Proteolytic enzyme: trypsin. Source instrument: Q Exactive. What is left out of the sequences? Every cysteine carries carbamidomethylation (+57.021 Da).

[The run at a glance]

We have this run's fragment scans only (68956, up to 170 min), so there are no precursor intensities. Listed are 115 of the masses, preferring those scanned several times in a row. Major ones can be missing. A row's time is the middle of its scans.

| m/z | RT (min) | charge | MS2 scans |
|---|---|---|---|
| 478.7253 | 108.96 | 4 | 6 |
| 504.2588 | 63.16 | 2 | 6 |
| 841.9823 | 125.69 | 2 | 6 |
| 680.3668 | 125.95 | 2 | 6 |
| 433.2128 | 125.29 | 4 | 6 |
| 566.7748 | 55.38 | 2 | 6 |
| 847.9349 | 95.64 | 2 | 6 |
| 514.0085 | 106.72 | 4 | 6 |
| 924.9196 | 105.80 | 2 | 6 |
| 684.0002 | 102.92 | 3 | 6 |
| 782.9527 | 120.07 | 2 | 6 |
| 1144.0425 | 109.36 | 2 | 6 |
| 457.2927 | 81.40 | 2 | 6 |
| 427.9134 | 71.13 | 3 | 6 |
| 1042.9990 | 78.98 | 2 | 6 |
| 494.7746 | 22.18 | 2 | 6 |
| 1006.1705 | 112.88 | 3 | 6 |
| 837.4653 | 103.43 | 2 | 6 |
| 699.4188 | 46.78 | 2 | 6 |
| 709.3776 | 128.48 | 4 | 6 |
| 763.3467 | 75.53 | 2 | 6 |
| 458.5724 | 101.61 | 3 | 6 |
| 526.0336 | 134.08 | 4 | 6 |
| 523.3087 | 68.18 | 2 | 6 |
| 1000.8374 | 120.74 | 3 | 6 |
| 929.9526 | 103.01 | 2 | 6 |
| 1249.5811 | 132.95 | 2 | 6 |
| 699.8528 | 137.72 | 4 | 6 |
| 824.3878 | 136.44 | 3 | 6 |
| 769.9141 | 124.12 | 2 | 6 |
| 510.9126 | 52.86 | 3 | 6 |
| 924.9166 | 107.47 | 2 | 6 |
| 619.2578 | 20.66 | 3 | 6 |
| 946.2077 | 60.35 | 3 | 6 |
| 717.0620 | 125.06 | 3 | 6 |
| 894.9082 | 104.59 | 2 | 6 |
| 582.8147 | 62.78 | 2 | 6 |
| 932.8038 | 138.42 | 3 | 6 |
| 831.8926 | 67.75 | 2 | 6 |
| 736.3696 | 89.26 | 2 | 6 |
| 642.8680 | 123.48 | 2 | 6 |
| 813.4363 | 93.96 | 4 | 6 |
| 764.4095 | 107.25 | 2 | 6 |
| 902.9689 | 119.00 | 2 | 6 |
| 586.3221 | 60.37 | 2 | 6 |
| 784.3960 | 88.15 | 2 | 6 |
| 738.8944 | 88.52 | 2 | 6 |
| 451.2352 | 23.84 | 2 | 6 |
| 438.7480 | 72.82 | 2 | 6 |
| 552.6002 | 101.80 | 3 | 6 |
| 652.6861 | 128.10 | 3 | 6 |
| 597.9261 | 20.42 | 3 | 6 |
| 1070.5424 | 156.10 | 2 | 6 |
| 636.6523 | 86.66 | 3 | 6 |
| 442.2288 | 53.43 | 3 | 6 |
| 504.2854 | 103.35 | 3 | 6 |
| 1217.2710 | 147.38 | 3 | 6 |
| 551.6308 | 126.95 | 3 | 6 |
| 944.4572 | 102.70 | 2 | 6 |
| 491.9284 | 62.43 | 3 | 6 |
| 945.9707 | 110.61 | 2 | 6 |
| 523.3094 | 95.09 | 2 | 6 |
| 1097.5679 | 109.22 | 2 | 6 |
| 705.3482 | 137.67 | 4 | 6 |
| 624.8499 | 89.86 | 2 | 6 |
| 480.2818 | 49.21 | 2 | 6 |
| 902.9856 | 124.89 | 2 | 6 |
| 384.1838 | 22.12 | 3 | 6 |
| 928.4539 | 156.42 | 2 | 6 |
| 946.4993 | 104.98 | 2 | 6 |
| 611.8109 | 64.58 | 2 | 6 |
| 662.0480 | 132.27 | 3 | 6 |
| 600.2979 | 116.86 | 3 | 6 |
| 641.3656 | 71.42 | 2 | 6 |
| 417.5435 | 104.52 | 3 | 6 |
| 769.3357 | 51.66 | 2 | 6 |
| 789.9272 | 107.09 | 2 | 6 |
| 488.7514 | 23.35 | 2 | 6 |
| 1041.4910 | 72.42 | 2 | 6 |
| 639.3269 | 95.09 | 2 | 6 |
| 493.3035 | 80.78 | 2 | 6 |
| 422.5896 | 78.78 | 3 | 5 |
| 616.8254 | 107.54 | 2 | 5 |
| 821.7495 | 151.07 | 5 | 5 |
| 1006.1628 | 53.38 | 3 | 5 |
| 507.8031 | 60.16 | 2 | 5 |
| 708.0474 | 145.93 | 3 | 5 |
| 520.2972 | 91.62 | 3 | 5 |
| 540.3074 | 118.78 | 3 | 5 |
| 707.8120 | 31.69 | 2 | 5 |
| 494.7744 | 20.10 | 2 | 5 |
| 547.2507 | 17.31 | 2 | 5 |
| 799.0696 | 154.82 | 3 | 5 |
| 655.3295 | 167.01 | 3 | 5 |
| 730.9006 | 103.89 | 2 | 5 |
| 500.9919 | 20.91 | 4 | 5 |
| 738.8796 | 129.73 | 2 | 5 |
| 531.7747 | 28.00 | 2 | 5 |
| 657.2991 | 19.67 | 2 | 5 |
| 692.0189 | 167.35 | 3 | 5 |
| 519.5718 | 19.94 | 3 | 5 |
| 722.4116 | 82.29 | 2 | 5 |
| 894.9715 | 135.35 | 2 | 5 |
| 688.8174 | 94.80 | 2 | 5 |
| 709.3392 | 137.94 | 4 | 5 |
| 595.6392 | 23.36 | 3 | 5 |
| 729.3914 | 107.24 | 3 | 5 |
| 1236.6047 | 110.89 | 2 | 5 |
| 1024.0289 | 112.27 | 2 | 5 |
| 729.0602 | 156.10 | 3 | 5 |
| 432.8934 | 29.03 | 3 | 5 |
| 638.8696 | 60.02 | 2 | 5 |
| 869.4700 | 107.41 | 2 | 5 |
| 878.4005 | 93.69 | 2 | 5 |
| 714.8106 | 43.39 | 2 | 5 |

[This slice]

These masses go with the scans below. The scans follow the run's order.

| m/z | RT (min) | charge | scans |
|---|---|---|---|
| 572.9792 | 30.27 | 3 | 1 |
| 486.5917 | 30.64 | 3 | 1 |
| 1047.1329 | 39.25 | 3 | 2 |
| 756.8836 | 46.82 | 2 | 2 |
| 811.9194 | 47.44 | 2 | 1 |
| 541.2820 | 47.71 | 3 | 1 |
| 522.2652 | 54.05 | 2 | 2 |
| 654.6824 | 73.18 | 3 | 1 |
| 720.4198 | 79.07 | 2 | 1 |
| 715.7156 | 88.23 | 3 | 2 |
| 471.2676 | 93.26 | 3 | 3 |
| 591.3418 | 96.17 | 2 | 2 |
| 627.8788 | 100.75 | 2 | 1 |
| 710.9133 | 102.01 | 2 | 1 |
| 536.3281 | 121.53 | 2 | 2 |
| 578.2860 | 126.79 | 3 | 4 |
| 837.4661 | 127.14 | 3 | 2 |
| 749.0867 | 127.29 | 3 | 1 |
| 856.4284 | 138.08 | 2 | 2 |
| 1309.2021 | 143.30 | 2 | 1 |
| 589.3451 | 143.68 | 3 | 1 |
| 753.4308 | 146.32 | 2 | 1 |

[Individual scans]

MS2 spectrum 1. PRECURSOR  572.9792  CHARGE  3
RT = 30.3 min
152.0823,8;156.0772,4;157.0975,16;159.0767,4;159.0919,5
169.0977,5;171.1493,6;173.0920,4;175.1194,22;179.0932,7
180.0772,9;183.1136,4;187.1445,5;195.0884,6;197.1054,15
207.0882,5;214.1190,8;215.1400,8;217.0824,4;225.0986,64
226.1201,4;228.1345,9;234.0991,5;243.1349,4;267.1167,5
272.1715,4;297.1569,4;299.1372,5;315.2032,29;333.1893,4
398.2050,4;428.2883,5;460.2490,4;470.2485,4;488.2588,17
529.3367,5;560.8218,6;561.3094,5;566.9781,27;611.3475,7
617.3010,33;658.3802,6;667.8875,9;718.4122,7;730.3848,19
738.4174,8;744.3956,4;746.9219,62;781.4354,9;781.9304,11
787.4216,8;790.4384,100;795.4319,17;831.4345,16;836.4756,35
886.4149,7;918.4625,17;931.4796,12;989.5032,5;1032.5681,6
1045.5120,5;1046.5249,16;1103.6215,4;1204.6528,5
Peptide: HSATLSAGRPGVLHGTR
Certainty: 0.90
Peak identities: int GV at 157.10; int SA at 159.08; int AT at 173.09; y1 at 175.12; int TL-CO at 187.14; int HG at 195.09; a2 at 197.11; b2-H2O at 207.09; int TL at 215.14; b2 at 225.10; y3 at 333.19; y4 at 470.25; y11++ at 560.82; precursor-H2O+++ at 566.98; y15++ at 746.92; y16-H2O++ at 781.44; y16-NH3++ at 781.93; y16++ at 790.44; y8 at 836.48; y10-NH3 at 1032.57

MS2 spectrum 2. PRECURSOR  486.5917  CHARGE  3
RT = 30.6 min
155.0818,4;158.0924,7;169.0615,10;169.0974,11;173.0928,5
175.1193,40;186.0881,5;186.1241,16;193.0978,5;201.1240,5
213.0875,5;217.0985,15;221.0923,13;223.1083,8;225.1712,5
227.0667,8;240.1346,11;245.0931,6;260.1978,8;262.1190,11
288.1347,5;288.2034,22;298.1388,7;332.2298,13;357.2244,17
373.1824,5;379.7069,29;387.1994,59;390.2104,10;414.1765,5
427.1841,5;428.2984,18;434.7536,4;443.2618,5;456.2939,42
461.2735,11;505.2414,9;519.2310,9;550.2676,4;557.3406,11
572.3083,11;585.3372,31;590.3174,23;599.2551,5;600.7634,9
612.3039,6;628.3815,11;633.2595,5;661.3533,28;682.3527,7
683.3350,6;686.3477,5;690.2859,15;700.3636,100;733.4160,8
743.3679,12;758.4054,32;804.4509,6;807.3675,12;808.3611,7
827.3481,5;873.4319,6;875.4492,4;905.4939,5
Peptide: not identified

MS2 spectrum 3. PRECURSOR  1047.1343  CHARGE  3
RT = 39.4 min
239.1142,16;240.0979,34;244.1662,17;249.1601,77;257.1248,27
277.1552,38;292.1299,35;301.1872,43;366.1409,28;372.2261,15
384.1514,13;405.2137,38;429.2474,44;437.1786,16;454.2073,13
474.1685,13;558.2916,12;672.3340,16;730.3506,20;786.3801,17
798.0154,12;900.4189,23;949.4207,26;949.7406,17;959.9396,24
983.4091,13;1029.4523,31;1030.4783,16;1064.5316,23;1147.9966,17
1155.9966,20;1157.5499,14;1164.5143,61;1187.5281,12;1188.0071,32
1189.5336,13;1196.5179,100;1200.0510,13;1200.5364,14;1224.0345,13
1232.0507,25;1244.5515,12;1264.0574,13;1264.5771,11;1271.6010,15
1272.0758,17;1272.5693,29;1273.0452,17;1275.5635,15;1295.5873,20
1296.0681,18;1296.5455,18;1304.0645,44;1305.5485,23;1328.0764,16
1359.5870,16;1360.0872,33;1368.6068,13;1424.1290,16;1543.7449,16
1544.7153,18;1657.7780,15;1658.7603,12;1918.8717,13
Peptide: IYQQGSGVDPSMFSQNNEQNGEND(+14.02)NAGPK
Certainty: 0.15
Could also be: IYQQGSGVDPSMFSQNNEQNGE(+14.02)NDNAGPK, probability 0.15
Peak identities for the leading candidate: y2 at 244.17; a2 at 249.16; b2 at 277.16; y3 at 301.19; y4 at 372.23; b3 at 405.21; y10 at 1029.45; y23++ at 1232.05; y24++ at 1275.56; y25++ at 1304.06; y26-NH3++ at 1359.59; y26-NH3++ isotope at 1360.09

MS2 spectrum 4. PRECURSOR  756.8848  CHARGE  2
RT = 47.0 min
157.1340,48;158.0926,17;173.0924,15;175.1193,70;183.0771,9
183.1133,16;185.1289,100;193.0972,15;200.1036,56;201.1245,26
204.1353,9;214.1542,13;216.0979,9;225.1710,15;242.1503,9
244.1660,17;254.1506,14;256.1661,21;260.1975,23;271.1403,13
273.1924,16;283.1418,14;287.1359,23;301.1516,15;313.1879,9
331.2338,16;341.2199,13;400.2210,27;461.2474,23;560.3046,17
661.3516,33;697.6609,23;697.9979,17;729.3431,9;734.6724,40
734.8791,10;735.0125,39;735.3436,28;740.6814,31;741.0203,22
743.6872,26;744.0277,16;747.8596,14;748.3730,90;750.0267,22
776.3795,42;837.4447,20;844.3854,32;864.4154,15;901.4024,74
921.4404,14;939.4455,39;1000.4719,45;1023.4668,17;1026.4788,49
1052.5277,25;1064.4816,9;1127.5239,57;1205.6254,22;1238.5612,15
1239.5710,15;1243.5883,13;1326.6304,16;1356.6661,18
Peptide: RINVYYNEATGGR
Certainty: 0.45
Peak identities: y1-NH3 at 158.09; y1 at 175.12; y6-NH3++ at 287.14; y5 at 461.25; precursor-NH3++ at 748.37; b8 at 1052.53; y11 at 1243.59; y12 at 1356.67

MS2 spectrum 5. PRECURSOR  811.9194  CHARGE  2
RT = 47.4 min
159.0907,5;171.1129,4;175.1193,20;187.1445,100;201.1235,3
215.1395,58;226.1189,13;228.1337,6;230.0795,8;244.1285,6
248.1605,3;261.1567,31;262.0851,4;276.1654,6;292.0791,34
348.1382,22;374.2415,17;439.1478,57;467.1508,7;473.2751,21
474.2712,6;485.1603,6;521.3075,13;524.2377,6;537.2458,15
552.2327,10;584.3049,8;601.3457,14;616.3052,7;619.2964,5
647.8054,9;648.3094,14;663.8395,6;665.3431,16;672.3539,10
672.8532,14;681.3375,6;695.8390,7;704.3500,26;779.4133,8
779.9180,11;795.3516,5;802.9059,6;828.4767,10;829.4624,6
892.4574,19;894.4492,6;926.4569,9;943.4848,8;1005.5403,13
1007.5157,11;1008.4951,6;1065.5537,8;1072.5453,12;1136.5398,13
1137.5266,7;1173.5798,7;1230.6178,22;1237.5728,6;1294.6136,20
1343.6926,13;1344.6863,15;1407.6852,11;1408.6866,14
Peptide: TILGTEDNIKNM(+15.99)TR picked at isotope +1
Certainty: 0.99
Peak identities: y1 at 175.12; a2 at 187.14; b2 at 215.14; y2 at 276.17; y4 at 537.25; y5-CH4SO at 601.35; y10++ at 619.30; y11++ at 647.81; y5-NH3 at 648.31; y5 at 665.34; y12-CH4SO++ at 672.35; y12-CH4SO++ isotope at 672.85; y12-NH3++ at 695.84; y12++ at 704.35; precursor-CH4SO++ at 779.41; precursor-CH4SO++ isotope at 779.92; precursor-NH3++ at 802.91; y7 at 892.46; y9-CH4SO at 1072.55; y9 at 1136.54; y10-CH4SO at 1173.58; y10 at 1237.57; y11 at 1294.61; y12-CH4SO at 1343.69; y12-CH4SO isotope at 1344.69; y12 at 1407.69; y12 isotope at 1408.69

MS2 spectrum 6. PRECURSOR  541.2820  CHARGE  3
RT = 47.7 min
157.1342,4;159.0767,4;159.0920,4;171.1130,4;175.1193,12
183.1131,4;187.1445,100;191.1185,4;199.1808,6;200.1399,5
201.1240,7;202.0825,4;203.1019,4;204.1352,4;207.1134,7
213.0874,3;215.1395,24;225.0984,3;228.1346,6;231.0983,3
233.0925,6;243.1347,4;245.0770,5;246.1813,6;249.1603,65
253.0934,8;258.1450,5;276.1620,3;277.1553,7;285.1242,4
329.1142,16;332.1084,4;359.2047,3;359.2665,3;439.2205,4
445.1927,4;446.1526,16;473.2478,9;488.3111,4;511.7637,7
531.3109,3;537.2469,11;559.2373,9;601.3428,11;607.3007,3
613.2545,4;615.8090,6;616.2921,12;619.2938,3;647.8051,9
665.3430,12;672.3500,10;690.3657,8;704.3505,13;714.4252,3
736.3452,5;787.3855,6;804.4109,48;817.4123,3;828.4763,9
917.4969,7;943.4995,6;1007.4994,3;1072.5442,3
Peptide: TILGTEDNIKNM(+15.99)TR
Certainty: 0.99
Peak identities: y1 at 175.12; a2 at 187.14; y3-H2O++ at 203.10; b2 at 215.14; y2 at 276.16; y3-CH4SO at 359.20; y4-CH4SO at 473.25; y4 at 537.25; y5-CH4SO at 601.34; y11-CH4SO++ at 615.81; y10++ at 619.29; y11++ at 647.81; y5 at 665.34; y12-CH4SO++ at 672.35; y12++ at 704.35; y6-CH4SO at 714.43; y7-CH4SO at 828.48; y8-CH4SO at 943.50; y8 at 1007.50; y9-CH4SO at 1072.54

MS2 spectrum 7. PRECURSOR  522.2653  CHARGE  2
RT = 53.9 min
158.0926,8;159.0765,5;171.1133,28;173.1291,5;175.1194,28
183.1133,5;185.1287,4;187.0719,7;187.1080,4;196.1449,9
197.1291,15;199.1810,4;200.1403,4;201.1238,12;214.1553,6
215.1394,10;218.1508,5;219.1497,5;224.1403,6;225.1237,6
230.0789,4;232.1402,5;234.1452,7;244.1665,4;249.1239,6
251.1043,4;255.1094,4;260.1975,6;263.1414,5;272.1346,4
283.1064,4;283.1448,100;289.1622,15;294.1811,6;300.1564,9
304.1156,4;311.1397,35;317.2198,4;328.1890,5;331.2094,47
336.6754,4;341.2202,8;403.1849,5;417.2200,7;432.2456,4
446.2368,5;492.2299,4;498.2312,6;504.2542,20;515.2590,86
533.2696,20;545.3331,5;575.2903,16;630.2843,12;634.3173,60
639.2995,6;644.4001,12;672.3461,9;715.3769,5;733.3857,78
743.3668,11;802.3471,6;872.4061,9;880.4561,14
Peptide: YFVTSDVGR
Certainty: 0.99
Peak identities: y1-NH3 at 158.09; int VT-CO at 173.13; y1 at 175.12; int VT-H2O at 183.11; int VT at 201.12; y2 at 232.14; a2 at 283.14; int TSD at 304.12; b2 at 311.14; y3 at 331.21; int VTSD at 403.18; y4 at 446.24; y5-H2O at 515.26; y5 at 533.27; y6 at 634.32; y7-H2O at 715.38; y7 at 733.39; y8 at 880.46

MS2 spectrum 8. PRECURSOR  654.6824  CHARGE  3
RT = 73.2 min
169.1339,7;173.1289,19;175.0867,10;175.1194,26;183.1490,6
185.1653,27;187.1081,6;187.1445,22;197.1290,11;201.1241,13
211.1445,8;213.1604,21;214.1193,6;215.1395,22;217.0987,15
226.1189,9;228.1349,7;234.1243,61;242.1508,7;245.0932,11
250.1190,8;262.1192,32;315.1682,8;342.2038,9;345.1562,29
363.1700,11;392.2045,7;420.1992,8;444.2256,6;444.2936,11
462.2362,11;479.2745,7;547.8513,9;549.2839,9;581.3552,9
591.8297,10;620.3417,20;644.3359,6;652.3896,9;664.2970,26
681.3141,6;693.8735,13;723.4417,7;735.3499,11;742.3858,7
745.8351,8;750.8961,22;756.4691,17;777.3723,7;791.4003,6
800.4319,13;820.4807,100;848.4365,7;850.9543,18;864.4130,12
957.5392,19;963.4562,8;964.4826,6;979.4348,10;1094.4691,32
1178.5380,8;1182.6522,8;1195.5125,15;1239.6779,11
Peptide: NFTVNFGPQHPAAHGVLR
Certainty: 0.99
Peak identities: int TV-CO at 173.13; y1 at 175.12; int VL-CO at 185.17; int TV at 201.12; int VL at 213.16; int VN at 214.12; int PQ at 226.12; a2 at 234.12; b2-NH3 at 245.09; b2 at 262.12; int TVN at 315.17; b3-H2O at 345.16; b3 at 363.17; int GPQH at 420.20; b4-H2O at 444.23; y4 at 444.29; b4 at 462.24; y9++ at 479.27; y5 at 581.36; y11++ at 591.83; y12++ at 620.34; y6 at 652.39; y13++ at 693.87; y14-NH3++ at 742.39; y14++ at 750.90; y15++ at 800.43; y8 at 820.48; y16++ at 850.95; y9 at 957.54; y11 at 1182.65; y12 at 1239.68

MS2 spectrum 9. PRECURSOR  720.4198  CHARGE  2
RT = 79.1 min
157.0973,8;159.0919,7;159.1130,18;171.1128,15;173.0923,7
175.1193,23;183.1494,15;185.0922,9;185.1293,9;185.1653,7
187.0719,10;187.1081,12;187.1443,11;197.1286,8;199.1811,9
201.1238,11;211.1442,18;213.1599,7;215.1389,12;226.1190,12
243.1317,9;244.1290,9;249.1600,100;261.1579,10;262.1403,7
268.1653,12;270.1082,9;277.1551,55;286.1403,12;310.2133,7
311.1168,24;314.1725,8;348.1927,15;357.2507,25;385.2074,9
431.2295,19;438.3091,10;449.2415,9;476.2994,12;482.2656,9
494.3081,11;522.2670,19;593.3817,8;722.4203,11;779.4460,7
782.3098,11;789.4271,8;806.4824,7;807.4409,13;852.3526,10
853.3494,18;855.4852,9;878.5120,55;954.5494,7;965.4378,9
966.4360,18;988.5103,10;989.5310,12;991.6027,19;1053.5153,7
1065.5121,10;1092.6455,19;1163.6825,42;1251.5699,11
Peptide: YIATLGVEVHPLK
Certainty: 0.99
Peak identities: int GV at 157.10; int LG at 171.11; int AT at 173.09; int PL-CO at 183.15; int IA at 185.13; int TL-CO at 187.14; int TL-H2O at 197.13; int PL at 211.14; int TL at 215.14; a2 at 249.16; b2 at 277.16; int GVE at 286.14; b3 at 348.19; y3 at 357.25; int GVEV at 385.21; b4-H2O at 431.23; b4 at 449.24; y4-H2O at 476.30; y4 at 494.31; y5 at 593.38; y6 at 722.42; y8 at 878.51; y9 at 991.60; y10 at 1092.65; y11 at 1163.68

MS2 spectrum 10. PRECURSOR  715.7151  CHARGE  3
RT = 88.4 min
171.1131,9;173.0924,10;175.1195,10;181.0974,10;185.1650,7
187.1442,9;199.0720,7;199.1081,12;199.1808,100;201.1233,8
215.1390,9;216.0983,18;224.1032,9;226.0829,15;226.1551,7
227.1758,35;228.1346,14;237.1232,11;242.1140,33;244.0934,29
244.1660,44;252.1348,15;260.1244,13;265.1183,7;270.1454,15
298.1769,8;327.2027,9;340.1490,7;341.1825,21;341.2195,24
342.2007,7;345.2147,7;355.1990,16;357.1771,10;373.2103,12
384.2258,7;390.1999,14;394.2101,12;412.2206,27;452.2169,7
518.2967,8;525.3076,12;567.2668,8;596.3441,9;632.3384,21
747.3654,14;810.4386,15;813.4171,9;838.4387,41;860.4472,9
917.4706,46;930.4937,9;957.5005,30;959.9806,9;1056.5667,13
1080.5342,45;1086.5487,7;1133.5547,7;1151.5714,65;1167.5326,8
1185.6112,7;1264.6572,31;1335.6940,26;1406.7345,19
Peptide: IINEPTAAAIAYGLDNKGGEK
Certainty: 0.99
Peak identities: int GL at 171.11; int TA at 173.09; int PT-H2O at 181.10; int PT at 199.11; a2 at 199.18; int NE-CO at 216.10; int NE-H2O at 226.08; b2 at 227.18; int IN at 228.13; int NE at 244.09; int PTA-H2O at 252.13; int PTA at 270.15; int AAAI at 327.20; int PTAA at 341.18; b3 at 341.22; int INE at 357.18; y4 at 390.20; int PTAAA at 412.22; y5 at 518.30; int PTAAAI at 525.31; y6 at 632.34; y7 at 747.37; b8 at 810.44; y17++ at 838.44; y8 at 860.45; y9 at 917.47; y19++ at 959.98; y10 at 1080.53; y11-H2O at 1133.55; y11 at 1151.57; y12 at 1264.66; y13 at 1335.69; y14 at 1406.73

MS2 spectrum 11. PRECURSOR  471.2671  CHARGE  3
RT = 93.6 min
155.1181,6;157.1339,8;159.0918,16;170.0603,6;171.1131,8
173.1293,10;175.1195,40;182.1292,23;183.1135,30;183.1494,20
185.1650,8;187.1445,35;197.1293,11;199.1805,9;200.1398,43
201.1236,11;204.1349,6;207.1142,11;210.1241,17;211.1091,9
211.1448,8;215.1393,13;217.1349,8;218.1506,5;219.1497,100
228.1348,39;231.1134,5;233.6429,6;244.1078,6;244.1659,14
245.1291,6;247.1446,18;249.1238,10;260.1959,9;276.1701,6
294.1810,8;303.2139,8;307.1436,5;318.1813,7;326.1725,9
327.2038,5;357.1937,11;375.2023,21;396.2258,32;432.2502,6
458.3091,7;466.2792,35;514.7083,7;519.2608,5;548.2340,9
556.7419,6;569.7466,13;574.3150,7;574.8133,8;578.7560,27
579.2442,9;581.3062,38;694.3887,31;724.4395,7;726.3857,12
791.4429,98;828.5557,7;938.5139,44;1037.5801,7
Peptide: FVQVFPLDYKR
Certainty: 0.99
Peak identities: y1 at 175.12; int PL-CO at 183.15; int VQ-CO at 200.14; int PL at 211.14; int FP-CO at 217.13; a2 at 219.15; int VQ at 228.13; y3++ at 233.64; int FP at 245.13; b2 at 247.14; y2 at 303.21; int PLD at 326.17; int VQV at 327.20; b3-H2O at 357.19; b3 at 375.20; y6++ at 396.23; y3 at 466.28; y9-H2O++ at 574.32; y9-NH3++ at 574.81; y4 at 581.31; y5 at 694.39; y6 at 791.44; y7 at 938.51; y8 at 1037.58

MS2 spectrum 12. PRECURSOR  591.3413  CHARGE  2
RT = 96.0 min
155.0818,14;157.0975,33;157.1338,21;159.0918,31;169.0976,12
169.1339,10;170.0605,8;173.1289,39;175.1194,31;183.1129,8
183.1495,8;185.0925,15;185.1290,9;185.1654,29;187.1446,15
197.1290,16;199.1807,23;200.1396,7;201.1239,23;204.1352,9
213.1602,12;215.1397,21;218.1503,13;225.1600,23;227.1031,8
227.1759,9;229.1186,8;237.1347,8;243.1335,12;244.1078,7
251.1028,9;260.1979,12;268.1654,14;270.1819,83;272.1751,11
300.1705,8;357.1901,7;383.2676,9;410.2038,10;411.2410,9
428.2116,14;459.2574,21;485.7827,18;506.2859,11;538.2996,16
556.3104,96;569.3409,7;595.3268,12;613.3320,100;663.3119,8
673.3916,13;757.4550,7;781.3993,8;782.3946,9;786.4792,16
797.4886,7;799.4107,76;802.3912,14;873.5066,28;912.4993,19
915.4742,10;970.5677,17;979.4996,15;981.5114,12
Peptide: GVLLWGPPGTGK
Certainty: 0.99
Peak identities: int GP at 155.08; b2 at 157.10; immonium W at 159.09; int VL-CO at 185.17; int LL-CO at 199.18; y2 at 204.14; int VL at 213.16; int LL at 227.18; int WG at 244.11; b3 at 270.18; int LW-CO at 272.18; int LW at 300.17; int LWG at 357.19; b4 at 383.27; int PPGTG at 410.20; y5 at 459.26; y6-H2O at 538.30; y6 at 556.31; b5 at 569.34; y7-H2O at 595.33; y7 at 613.33; y8-H2O at 781.40; y8 at 799.41; y9 at 912.50

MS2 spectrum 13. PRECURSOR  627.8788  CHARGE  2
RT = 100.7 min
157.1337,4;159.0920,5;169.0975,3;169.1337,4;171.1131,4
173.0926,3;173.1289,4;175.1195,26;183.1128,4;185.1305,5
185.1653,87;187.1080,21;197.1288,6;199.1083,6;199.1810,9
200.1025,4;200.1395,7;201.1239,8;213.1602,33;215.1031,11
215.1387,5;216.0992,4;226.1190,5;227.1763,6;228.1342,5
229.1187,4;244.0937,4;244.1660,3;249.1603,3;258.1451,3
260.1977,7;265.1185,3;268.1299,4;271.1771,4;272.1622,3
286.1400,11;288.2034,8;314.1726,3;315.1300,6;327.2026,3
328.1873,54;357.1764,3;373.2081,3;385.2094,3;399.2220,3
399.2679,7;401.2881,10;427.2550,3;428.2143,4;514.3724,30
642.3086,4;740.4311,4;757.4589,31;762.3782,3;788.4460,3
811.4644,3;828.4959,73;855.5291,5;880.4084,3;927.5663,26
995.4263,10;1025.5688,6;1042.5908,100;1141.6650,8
Peptide: LVDVAQDIIIR
Certainty: 0.99
Peak identities: int VA at 171.11; y1 at 175.12; a2 at 185.17; int VD-CO at 187.11; int II-CO at 199.18; int AQ at 200.10; int DI-CO at 201.12; b2 at 213.16; int VD at 215.10; int QD-CO at 216.10; int II at 227.18; int DI at 229.12; int QD at 244.09; y2-NH3 at 271.18; int DVA at 286.14; y2 at 288.20; int VDV at 314.17; int AQD at 315.13; b3 at 328.19; int QDI at 357.18; int VDVA at 385.21; y3 at 401.29; b4 at 427.26; int AQDI at 428.21; y4 at 514.37; y6-NH3 at 740.43; y6 at 757.46; y7-NH3 at 811.46; y7 at 828.50; y8 at 927.57; y9-NH3 at 1025.57; y9 at 1042.59; y10 at 1141.67

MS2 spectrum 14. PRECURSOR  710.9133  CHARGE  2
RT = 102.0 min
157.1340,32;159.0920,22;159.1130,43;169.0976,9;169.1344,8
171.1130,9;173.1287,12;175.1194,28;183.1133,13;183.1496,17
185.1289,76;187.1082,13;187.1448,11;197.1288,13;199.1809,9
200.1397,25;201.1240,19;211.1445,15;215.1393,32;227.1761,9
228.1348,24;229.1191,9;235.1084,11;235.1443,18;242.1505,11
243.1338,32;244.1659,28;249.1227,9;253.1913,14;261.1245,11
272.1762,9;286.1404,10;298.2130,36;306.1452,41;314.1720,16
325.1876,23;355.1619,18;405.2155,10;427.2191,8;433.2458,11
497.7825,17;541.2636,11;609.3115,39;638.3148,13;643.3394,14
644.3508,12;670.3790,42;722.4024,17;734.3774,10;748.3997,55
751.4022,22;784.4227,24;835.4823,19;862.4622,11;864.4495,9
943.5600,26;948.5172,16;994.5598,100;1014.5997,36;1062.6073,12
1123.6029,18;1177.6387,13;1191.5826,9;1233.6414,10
Peptide: LAIEPLNPSELPK
Certainty: 0.98
Peak identities: a2 at 157.13; b2 at 185.13; y2 at 244.17; b3 at 298.21; int AIE at 314.17; int PLN at 325.19; int PSEL at 427.22; y9++ at 497.78; int PLNPSE at 638.31; y6 at 670.38; y7 at 784.42; y9 at 994.56; y10 at 1123.60; b11 at 1177.64

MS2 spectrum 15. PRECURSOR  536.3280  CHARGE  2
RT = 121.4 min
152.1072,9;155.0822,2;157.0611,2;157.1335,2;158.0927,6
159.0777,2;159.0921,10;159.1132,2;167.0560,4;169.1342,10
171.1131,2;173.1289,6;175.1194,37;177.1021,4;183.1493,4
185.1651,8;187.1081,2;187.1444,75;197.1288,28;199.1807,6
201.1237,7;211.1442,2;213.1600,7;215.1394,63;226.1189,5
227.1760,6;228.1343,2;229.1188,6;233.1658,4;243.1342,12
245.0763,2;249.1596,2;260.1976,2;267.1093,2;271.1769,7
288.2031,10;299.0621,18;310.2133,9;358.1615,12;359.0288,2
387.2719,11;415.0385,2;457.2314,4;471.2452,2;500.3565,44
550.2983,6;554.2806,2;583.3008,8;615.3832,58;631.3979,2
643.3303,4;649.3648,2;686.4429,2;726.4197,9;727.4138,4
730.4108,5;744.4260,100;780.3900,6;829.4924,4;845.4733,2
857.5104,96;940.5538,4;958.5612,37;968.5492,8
Peptide: LTIEDLVLR
Certainty: 0.99
Peak identities: y1-NH3 at 158.09; y1 at 175.12; int LV-CO at 185.17; a2 at 187.14; b2-H2O at 197.13; int DL-CO at 201.12; int LV at 213.16; b2 at 215.14; int DL at 229.12; int IE at 243.13; int ED at 245.08; y2-NH3 at 271.18; y2 at 288.20; b3-H2O at 310.21; int IED at 358.16; y3 at 387.27; int EDLV at 457.23; int IEDL at 471.25; y4 at 500.36; b5-H2O at 554.28; y5 at 615.38; y6-H2O at 726.42; y6 at 744.43; y7 at 857.51; y8-H2O at 940.55; y8 at 958.56

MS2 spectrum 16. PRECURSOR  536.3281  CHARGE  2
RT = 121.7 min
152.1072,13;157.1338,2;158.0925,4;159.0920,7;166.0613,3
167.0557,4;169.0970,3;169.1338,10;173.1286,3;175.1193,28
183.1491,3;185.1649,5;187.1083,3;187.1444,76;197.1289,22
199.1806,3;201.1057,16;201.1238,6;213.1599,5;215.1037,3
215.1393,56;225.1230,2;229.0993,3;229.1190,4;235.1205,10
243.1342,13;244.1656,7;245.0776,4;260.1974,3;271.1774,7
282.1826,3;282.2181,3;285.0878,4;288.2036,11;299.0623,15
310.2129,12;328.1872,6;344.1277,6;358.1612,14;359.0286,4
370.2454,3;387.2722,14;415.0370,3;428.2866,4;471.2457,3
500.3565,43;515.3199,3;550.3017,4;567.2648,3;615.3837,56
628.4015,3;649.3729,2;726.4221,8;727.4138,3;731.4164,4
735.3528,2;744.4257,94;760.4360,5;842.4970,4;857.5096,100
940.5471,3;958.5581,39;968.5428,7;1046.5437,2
The same precursor as scan 15 and at about the same time. Shared peaks include that scan's y1, y2, y3, y4, y5, y6, y7 and y8.
Peptide: LTIEDLVLR
Certainty: 0.99
Peak identities: y1-NH3 at 158.09; y1 at 175.12; int LV-CO at 185.16; a2 at 187.14; b2-H2O at 197.13; int DL-CO at 201.12; int LV at 213.16; b2 at 215.14; int IE-H2O at 225.12; int DL at 229.12; int IE at 243.13; int ED at 245.08; y2-NH3 at 271.18; y2 at 288.20; b3-H2O at 310.21; int DLV at 328.19; int IED at 358.16; y3-NH3 at 370.25; y3 at 387.27; int IEDL at 471.25; y4 at 500.36; y5 at 615.38; y6-H2O at 726.42; y6 at 744.43; y7 at 857.51; y8-H2O at 940.55; y8 at 958.56

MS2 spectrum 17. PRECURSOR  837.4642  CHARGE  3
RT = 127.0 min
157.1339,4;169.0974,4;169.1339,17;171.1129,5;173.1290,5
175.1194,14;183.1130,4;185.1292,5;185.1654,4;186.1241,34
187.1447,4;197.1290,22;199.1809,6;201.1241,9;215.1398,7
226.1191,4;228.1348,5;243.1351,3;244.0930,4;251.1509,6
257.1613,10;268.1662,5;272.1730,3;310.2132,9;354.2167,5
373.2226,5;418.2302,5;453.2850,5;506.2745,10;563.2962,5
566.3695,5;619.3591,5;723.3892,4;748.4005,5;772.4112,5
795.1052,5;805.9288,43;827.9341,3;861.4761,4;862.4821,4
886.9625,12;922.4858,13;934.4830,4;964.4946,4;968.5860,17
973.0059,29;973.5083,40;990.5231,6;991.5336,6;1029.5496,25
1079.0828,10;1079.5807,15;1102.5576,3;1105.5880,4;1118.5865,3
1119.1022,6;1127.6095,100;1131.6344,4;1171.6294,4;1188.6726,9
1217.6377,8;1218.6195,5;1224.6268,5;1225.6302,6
Peptide: AGKPVITATQMLESMIVNPRPTR
Certainty: 0.90
Peak identities: b4-NH3++ at 169.10; int PV-CO at 169.13; y1 at 175.12; int GK at 186.12; int IT-CO at 187.14; int PV at 197.13; int IT at 215.14; int LE at 243.14; b3 at 257.16; int PVI at 310.21; b4 at 354.22; y3 at 373.22; b5 at 453.29; b6 at 566.37; y6-NH3 at 723.39; y13++ at 772.41; b16-NH3++ at 827.93; y15++ at 886.96; y16++ at 922.49; b18-NH3++ at 934.48; y17-NH3++ at 964.49; y17++ at 973.01; y17++ isotope at 973.51; b19++ at 991.53; y18++ at 1029.55; y19++ at 1079.08; y19++ isotope at 1079.58; y20-NH3++ at 1119.10; y20++ at 1127.61

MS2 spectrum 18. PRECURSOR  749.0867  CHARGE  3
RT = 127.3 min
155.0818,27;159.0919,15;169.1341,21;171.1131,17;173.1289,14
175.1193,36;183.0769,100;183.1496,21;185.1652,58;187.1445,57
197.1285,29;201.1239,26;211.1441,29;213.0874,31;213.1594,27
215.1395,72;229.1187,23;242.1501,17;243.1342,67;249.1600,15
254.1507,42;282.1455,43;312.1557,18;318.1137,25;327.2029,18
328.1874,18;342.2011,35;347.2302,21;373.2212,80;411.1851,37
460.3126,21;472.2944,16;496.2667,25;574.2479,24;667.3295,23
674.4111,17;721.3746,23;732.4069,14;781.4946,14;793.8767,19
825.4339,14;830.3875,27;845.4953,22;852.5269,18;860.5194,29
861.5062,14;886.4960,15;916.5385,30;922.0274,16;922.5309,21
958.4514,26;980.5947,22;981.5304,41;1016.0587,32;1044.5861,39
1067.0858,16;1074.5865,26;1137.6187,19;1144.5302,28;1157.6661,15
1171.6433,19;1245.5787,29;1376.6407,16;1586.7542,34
Peptide: LTGMAFRVPTPDVSVVDLTVK
Certainty: 0.90
Peak identities: a2 at 187.14; b2-H2O at 197.13; b2 at 215.14; b3-H2O at 254.15; int PDV at 312.16; int VDL at 328.19; y3 at 347.23; y4 at 460.31; y6 at 674.41; y8 at 860.52; y16++ at 886.50; y17++ at 922.03; y17++ isotope at 922.53; y19++ at 1016.06; b10 at 1074.59; b11 at 1171.64

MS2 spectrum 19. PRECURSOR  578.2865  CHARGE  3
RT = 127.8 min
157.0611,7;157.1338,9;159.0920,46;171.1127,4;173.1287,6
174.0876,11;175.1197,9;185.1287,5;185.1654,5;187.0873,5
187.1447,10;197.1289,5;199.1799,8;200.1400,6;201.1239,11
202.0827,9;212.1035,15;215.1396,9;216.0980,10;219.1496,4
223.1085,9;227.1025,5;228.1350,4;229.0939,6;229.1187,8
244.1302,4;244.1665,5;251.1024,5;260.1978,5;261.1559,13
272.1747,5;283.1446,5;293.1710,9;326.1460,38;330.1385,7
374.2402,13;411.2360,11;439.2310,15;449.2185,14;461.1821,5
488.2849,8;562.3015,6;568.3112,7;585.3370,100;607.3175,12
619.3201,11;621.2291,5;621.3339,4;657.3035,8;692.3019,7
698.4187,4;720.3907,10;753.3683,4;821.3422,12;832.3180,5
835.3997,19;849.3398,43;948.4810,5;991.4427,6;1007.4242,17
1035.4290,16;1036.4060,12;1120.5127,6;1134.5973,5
Peptide: NSSYFVEWIPNNIK, carrying a sodium ion in place of a proton (+21.982 Da) at an undetermined site
Certainty: 0.90
Peak identities: immonium W at 159.09; a2 at 174.09; b2 at 202.08; y2 at 260.20; y5++ at 293.17; int PNN at 326.15; y3 at 374.24; int IPNN at 439.23; y4 at 488.28; y5-NH3 at 568.31; y5 at 585.34; y6 at 698.42; a7 at 821.34; b7-NH3 at 832.32; b7 at 849.34; a8 at 1007.42; b8 at 1035.43; y9 at 1134.60

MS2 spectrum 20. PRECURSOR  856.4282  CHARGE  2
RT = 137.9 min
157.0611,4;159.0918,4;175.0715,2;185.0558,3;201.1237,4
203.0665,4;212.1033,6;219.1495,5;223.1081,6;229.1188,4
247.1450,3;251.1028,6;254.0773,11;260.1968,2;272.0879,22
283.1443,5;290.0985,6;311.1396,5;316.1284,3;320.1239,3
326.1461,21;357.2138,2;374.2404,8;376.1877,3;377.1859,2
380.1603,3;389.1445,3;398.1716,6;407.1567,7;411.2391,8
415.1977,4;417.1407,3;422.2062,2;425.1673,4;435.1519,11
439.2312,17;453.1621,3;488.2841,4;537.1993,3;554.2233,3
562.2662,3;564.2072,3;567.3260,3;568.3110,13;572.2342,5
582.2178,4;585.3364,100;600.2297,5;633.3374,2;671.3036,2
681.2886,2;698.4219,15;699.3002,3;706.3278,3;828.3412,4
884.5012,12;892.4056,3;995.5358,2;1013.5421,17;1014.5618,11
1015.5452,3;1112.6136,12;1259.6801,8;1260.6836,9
Against scan 19, the neutral mass is about 21.00 Da lighter. The peaks in common include scan 19's y2, y3, y4, y5 and y6. Shifted by that mass: that scan's b7 to 828.34.
Peptide: N(+0.98)SSYFVEWIPNNIK
Certainty: 0.99
Peak identities: immonium W at 159.09; a2 at 175.07; b2-H2O at 185.06; int VE-CO at 201.12; b2 at 203.07; int PN at 212.10; int FV-CO at 219.15; int SY-CO at 223.11; int VE at 229.12; int FV at 247.15; int SY at 251.10; y2 at 260.20; b3-H2O at 272.09; int YF-CO at 283.14; b3 at 290.10; int YF at 311.14; int EW at 316.13; int PNN at 326.15; y3-NH3 at 357.21; y3 at 374.24; int FVE at 376.19; int SYF-H2O at 380.16; int SYF at 398.17; int VEW at 415.20; a4 at 425.17; b4-H2O at 435.15; int IPNN at 439.23; b4 at 453.16; y4 at 488.28; int FVEW at 562.27; y5-NH3 at 568.31; a5 at 572.23; b5-H2O at 582.22; y5 at 585.34; b5 at 600.23; a6 at 671.30; b6-H2O at 681.29; y6 at 698.42; b6 at 699.30; b7 at 828.34; y7 at 884.50; y8-H2O at 995.54; y8 at 1013.54; y9 at 1112.61; y10 at 1259.68; y10 isotope at 1260.68

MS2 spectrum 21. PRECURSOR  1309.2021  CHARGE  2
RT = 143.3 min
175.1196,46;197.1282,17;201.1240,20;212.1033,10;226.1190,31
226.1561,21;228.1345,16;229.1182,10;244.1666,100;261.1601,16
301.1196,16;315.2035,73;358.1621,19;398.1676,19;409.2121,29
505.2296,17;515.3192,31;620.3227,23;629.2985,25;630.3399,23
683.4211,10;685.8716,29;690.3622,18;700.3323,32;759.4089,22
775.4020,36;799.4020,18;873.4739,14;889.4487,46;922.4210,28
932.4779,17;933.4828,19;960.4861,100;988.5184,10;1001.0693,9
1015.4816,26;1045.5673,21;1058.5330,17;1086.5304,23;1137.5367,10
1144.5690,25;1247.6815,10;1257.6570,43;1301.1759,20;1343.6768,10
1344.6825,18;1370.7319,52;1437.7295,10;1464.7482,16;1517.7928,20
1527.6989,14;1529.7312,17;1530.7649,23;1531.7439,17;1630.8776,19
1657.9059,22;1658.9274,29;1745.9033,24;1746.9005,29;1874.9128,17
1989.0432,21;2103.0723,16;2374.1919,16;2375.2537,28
Peptide: AFAE(+14.02)AE(+14.02)KNAPSIIFIDEIDSIAPK
Certainty: 0.55
Could also be: AFAEAE(+14.02)K(+14.02)NAPSIIFIDEIDSIAPK, probability 0.15; AFAE(+14.02)AEK(+14.02)NAPSIIFIDEIDSIAPK, probability 0.15
Peak identities for the leading candidate: int SI at 201.12; y2-H2O at 226.16; int ID at 229.12; y2 at 244.17; int IF at 261.16; y3 at 315.20; int E(+14.02)AE(+14.02) at 358.16; int FIDE at 505.23; y5 at 515.32; b12-H2O++ at 620.32; b6-H2O at 629.30; y6 at 630.34; b13++ at 685.87; b14++ at 759.41; b7 at 775.40; b16++ at 873.47; b8 at 889.45; b9 at 960.49; b20-H2O++ at 1086.53; b11 at 1144.57; b12 at 1257.66; b13 at 1370.73; b14 at 1517.79; b15 at 1630.88; y15 at 1657.91; b16 at 1745.90; b16 isotope at 1746.90; b19 at 2103.07; b22 at 2374.19

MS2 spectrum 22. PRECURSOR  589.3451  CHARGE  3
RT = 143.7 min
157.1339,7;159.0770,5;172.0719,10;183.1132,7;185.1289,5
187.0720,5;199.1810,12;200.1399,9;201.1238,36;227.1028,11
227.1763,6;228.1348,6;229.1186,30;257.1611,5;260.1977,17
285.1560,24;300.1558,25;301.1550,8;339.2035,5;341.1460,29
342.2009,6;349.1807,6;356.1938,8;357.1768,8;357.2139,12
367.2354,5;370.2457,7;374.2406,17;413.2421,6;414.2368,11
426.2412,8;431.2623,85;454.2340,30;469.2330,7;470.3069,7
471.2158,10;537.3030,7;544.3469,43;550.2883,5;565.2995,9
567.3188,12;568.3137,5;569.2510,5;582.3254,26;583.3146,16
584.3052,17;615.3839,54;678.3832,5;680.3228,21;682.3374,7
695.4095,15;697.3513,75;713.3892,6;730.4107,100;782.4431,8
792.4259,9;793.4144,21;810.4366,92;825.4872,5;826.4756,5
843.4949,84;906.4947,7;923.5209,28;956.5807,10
Peptide: DLKPENLLLDAALNVK
Certainty: 0.95
Peak identities: int AL-CO at 157.13; int DA-CO at 159.08; int AL at 185.13; int DA at 187.07; int LL-CO at 199.18; int NL-CO at 200.14; a2 at 201.12; int PE at 227.10; int LL at 227.18; int NL at 228.13; b2 at 229.12; int LDA at 300.16; b3-H2O at 339.20; int PEN at 341.15; int LLD at 342.20; b6++ at 349.18; int ENL at 357.18; b3 at 357.21; y8-H2O++ at 413.24; int PENL at 454.23; y5 at 544.35; b5-H2O at 565.30; b10-H2O++ at 567.32; b5 at 583.31; y6 at 615.38; b6-NH3 at 680.32; b6 at 697.35; y7-NH3 at 713.39; y7 at 730.41; a7 at 782.44; b7-H2O at 792.43; b7-NH3 at 793.41; b7 at 810.44; y8-H2O at 825.49; y8-NH3 at 826.48; y8 at 843.49; b8-NH3 at 906.49; b8 at 923.52; y9 at 956.58

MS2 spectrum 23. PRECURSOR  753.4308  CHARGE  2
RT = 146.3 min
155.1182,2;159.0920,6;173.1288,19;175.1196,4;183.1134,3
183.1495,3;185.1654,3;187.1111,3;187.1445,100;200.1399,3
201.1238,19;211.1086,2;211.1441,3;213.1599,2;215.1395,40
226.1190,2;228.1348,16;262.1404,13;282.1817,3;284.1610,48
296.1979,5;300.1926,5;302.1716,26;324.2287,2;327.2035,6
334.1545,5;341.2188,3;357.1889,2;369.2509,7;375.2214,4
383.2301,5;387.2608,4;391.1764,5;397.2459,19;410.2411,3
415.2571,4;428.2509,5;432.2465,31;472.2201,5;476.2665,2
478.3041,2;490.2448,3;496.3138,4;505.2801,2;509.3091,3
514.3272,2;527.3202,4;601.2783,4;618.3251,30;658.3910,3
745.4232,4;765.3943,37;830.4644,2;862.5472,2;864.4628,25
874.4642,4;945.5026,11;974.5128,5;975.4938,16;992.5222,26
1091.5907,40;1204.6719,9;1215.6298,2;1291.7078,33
Peptide: TLSIVQVFWGLDK
Certainty: 0.99
Peak identities: immonium W at 159.09; int LS-CO at 173.13; int LS-H2O at 183.11; int IV-CO at 185.17; a2 at 187.14; int VQ-CO at 200.14; int LS at 201.12; int IV at 213.16; b2 at 215.14; int VQ at 228.13; y2 at 262.14; int SIV-H2O at 282.18; b3-H2O at 284.16; int SIV at 300.19; b3 at 302.17; int VQV at 327.20; int FW at 334.15; int IVQ at 341.22; y3 at 375.22; a4 at 387.26; int FWG at 391.18; b4-H2O at 397.25; b4 at 415.26; int SIVQ at 428.25; y4 at 432.25; int WGLD at 472.22; int VFWG at 490.24; b5-H2O at 496.31; b5 at 514.33; y5 at 618.33; y6 at 765.39; y7 at 864.46; y8-H2O at 974.51; y8-NH3 at 975.49; y8 at 992.52; y9 at 1091.59; y10 at 1204.67; y11 at 1291.71

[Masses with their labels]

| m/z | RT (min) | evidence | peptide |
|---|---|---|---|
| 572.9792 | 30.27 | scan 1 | HSATLSAGRPGVLHGTR |
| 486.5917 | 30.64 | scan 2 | unknown |
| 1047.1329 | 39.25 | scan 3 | IYQQGSGVDPSMFSQNNEQNGEND(+14.02)NAGPK (only a guess) |
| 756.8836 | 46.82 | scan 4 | RINVYYNEATGGR (only a guess) |
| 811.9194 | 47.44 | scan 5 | TILGTEDNIKNM(+15.99)TR picked at isotope +1 |
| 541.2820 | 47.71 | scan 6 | TILGTEDNIKNM(+15.99)TR |
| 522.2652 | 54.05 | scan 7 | YFVTSDVGR |
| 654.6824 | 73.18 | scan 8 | NFTVNFGPQHPAAHGVLR |
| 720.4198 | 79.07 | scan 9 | YIATLGVEVHPLK |
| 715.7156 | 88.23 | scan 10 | IINEPTAAAIAYGLDNKGGEK |
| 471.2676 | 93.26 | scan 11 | FVQVFPLDYKR |
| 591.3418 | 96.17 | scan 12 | GVLLWGPPGTGK |
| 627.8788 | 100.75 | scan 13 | LVDVAQDIIIR |
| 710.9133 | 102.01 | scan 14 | LAIEPLNPSELPK |
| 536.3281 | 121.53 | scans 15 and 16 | LTIEDLVLR |
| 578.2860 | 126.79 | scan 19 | NSSYFVEWIPNNIK, carrying a sodium ion in place of a proton (+21.982 Da) at an undetermined site |
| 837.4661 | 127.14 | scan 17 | AGKPVITATQMLESMIVNPRPTR |
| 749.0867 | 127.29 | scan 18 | LTGMAFRVPTPDVSVVDLTVK |
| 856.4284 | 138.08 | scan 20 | N(+0.98)SSYFVEWIPNNIK |
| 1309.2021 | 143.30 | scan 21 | AFAE(+14.02)AE(+14.02)KNAPSIIFIDEIDSIAPK (site uncertain) |
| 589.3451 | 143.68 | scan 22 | DLKPENLLLDAALNVK |
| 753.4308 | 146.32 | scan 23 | TLSIVQVFWGLDK |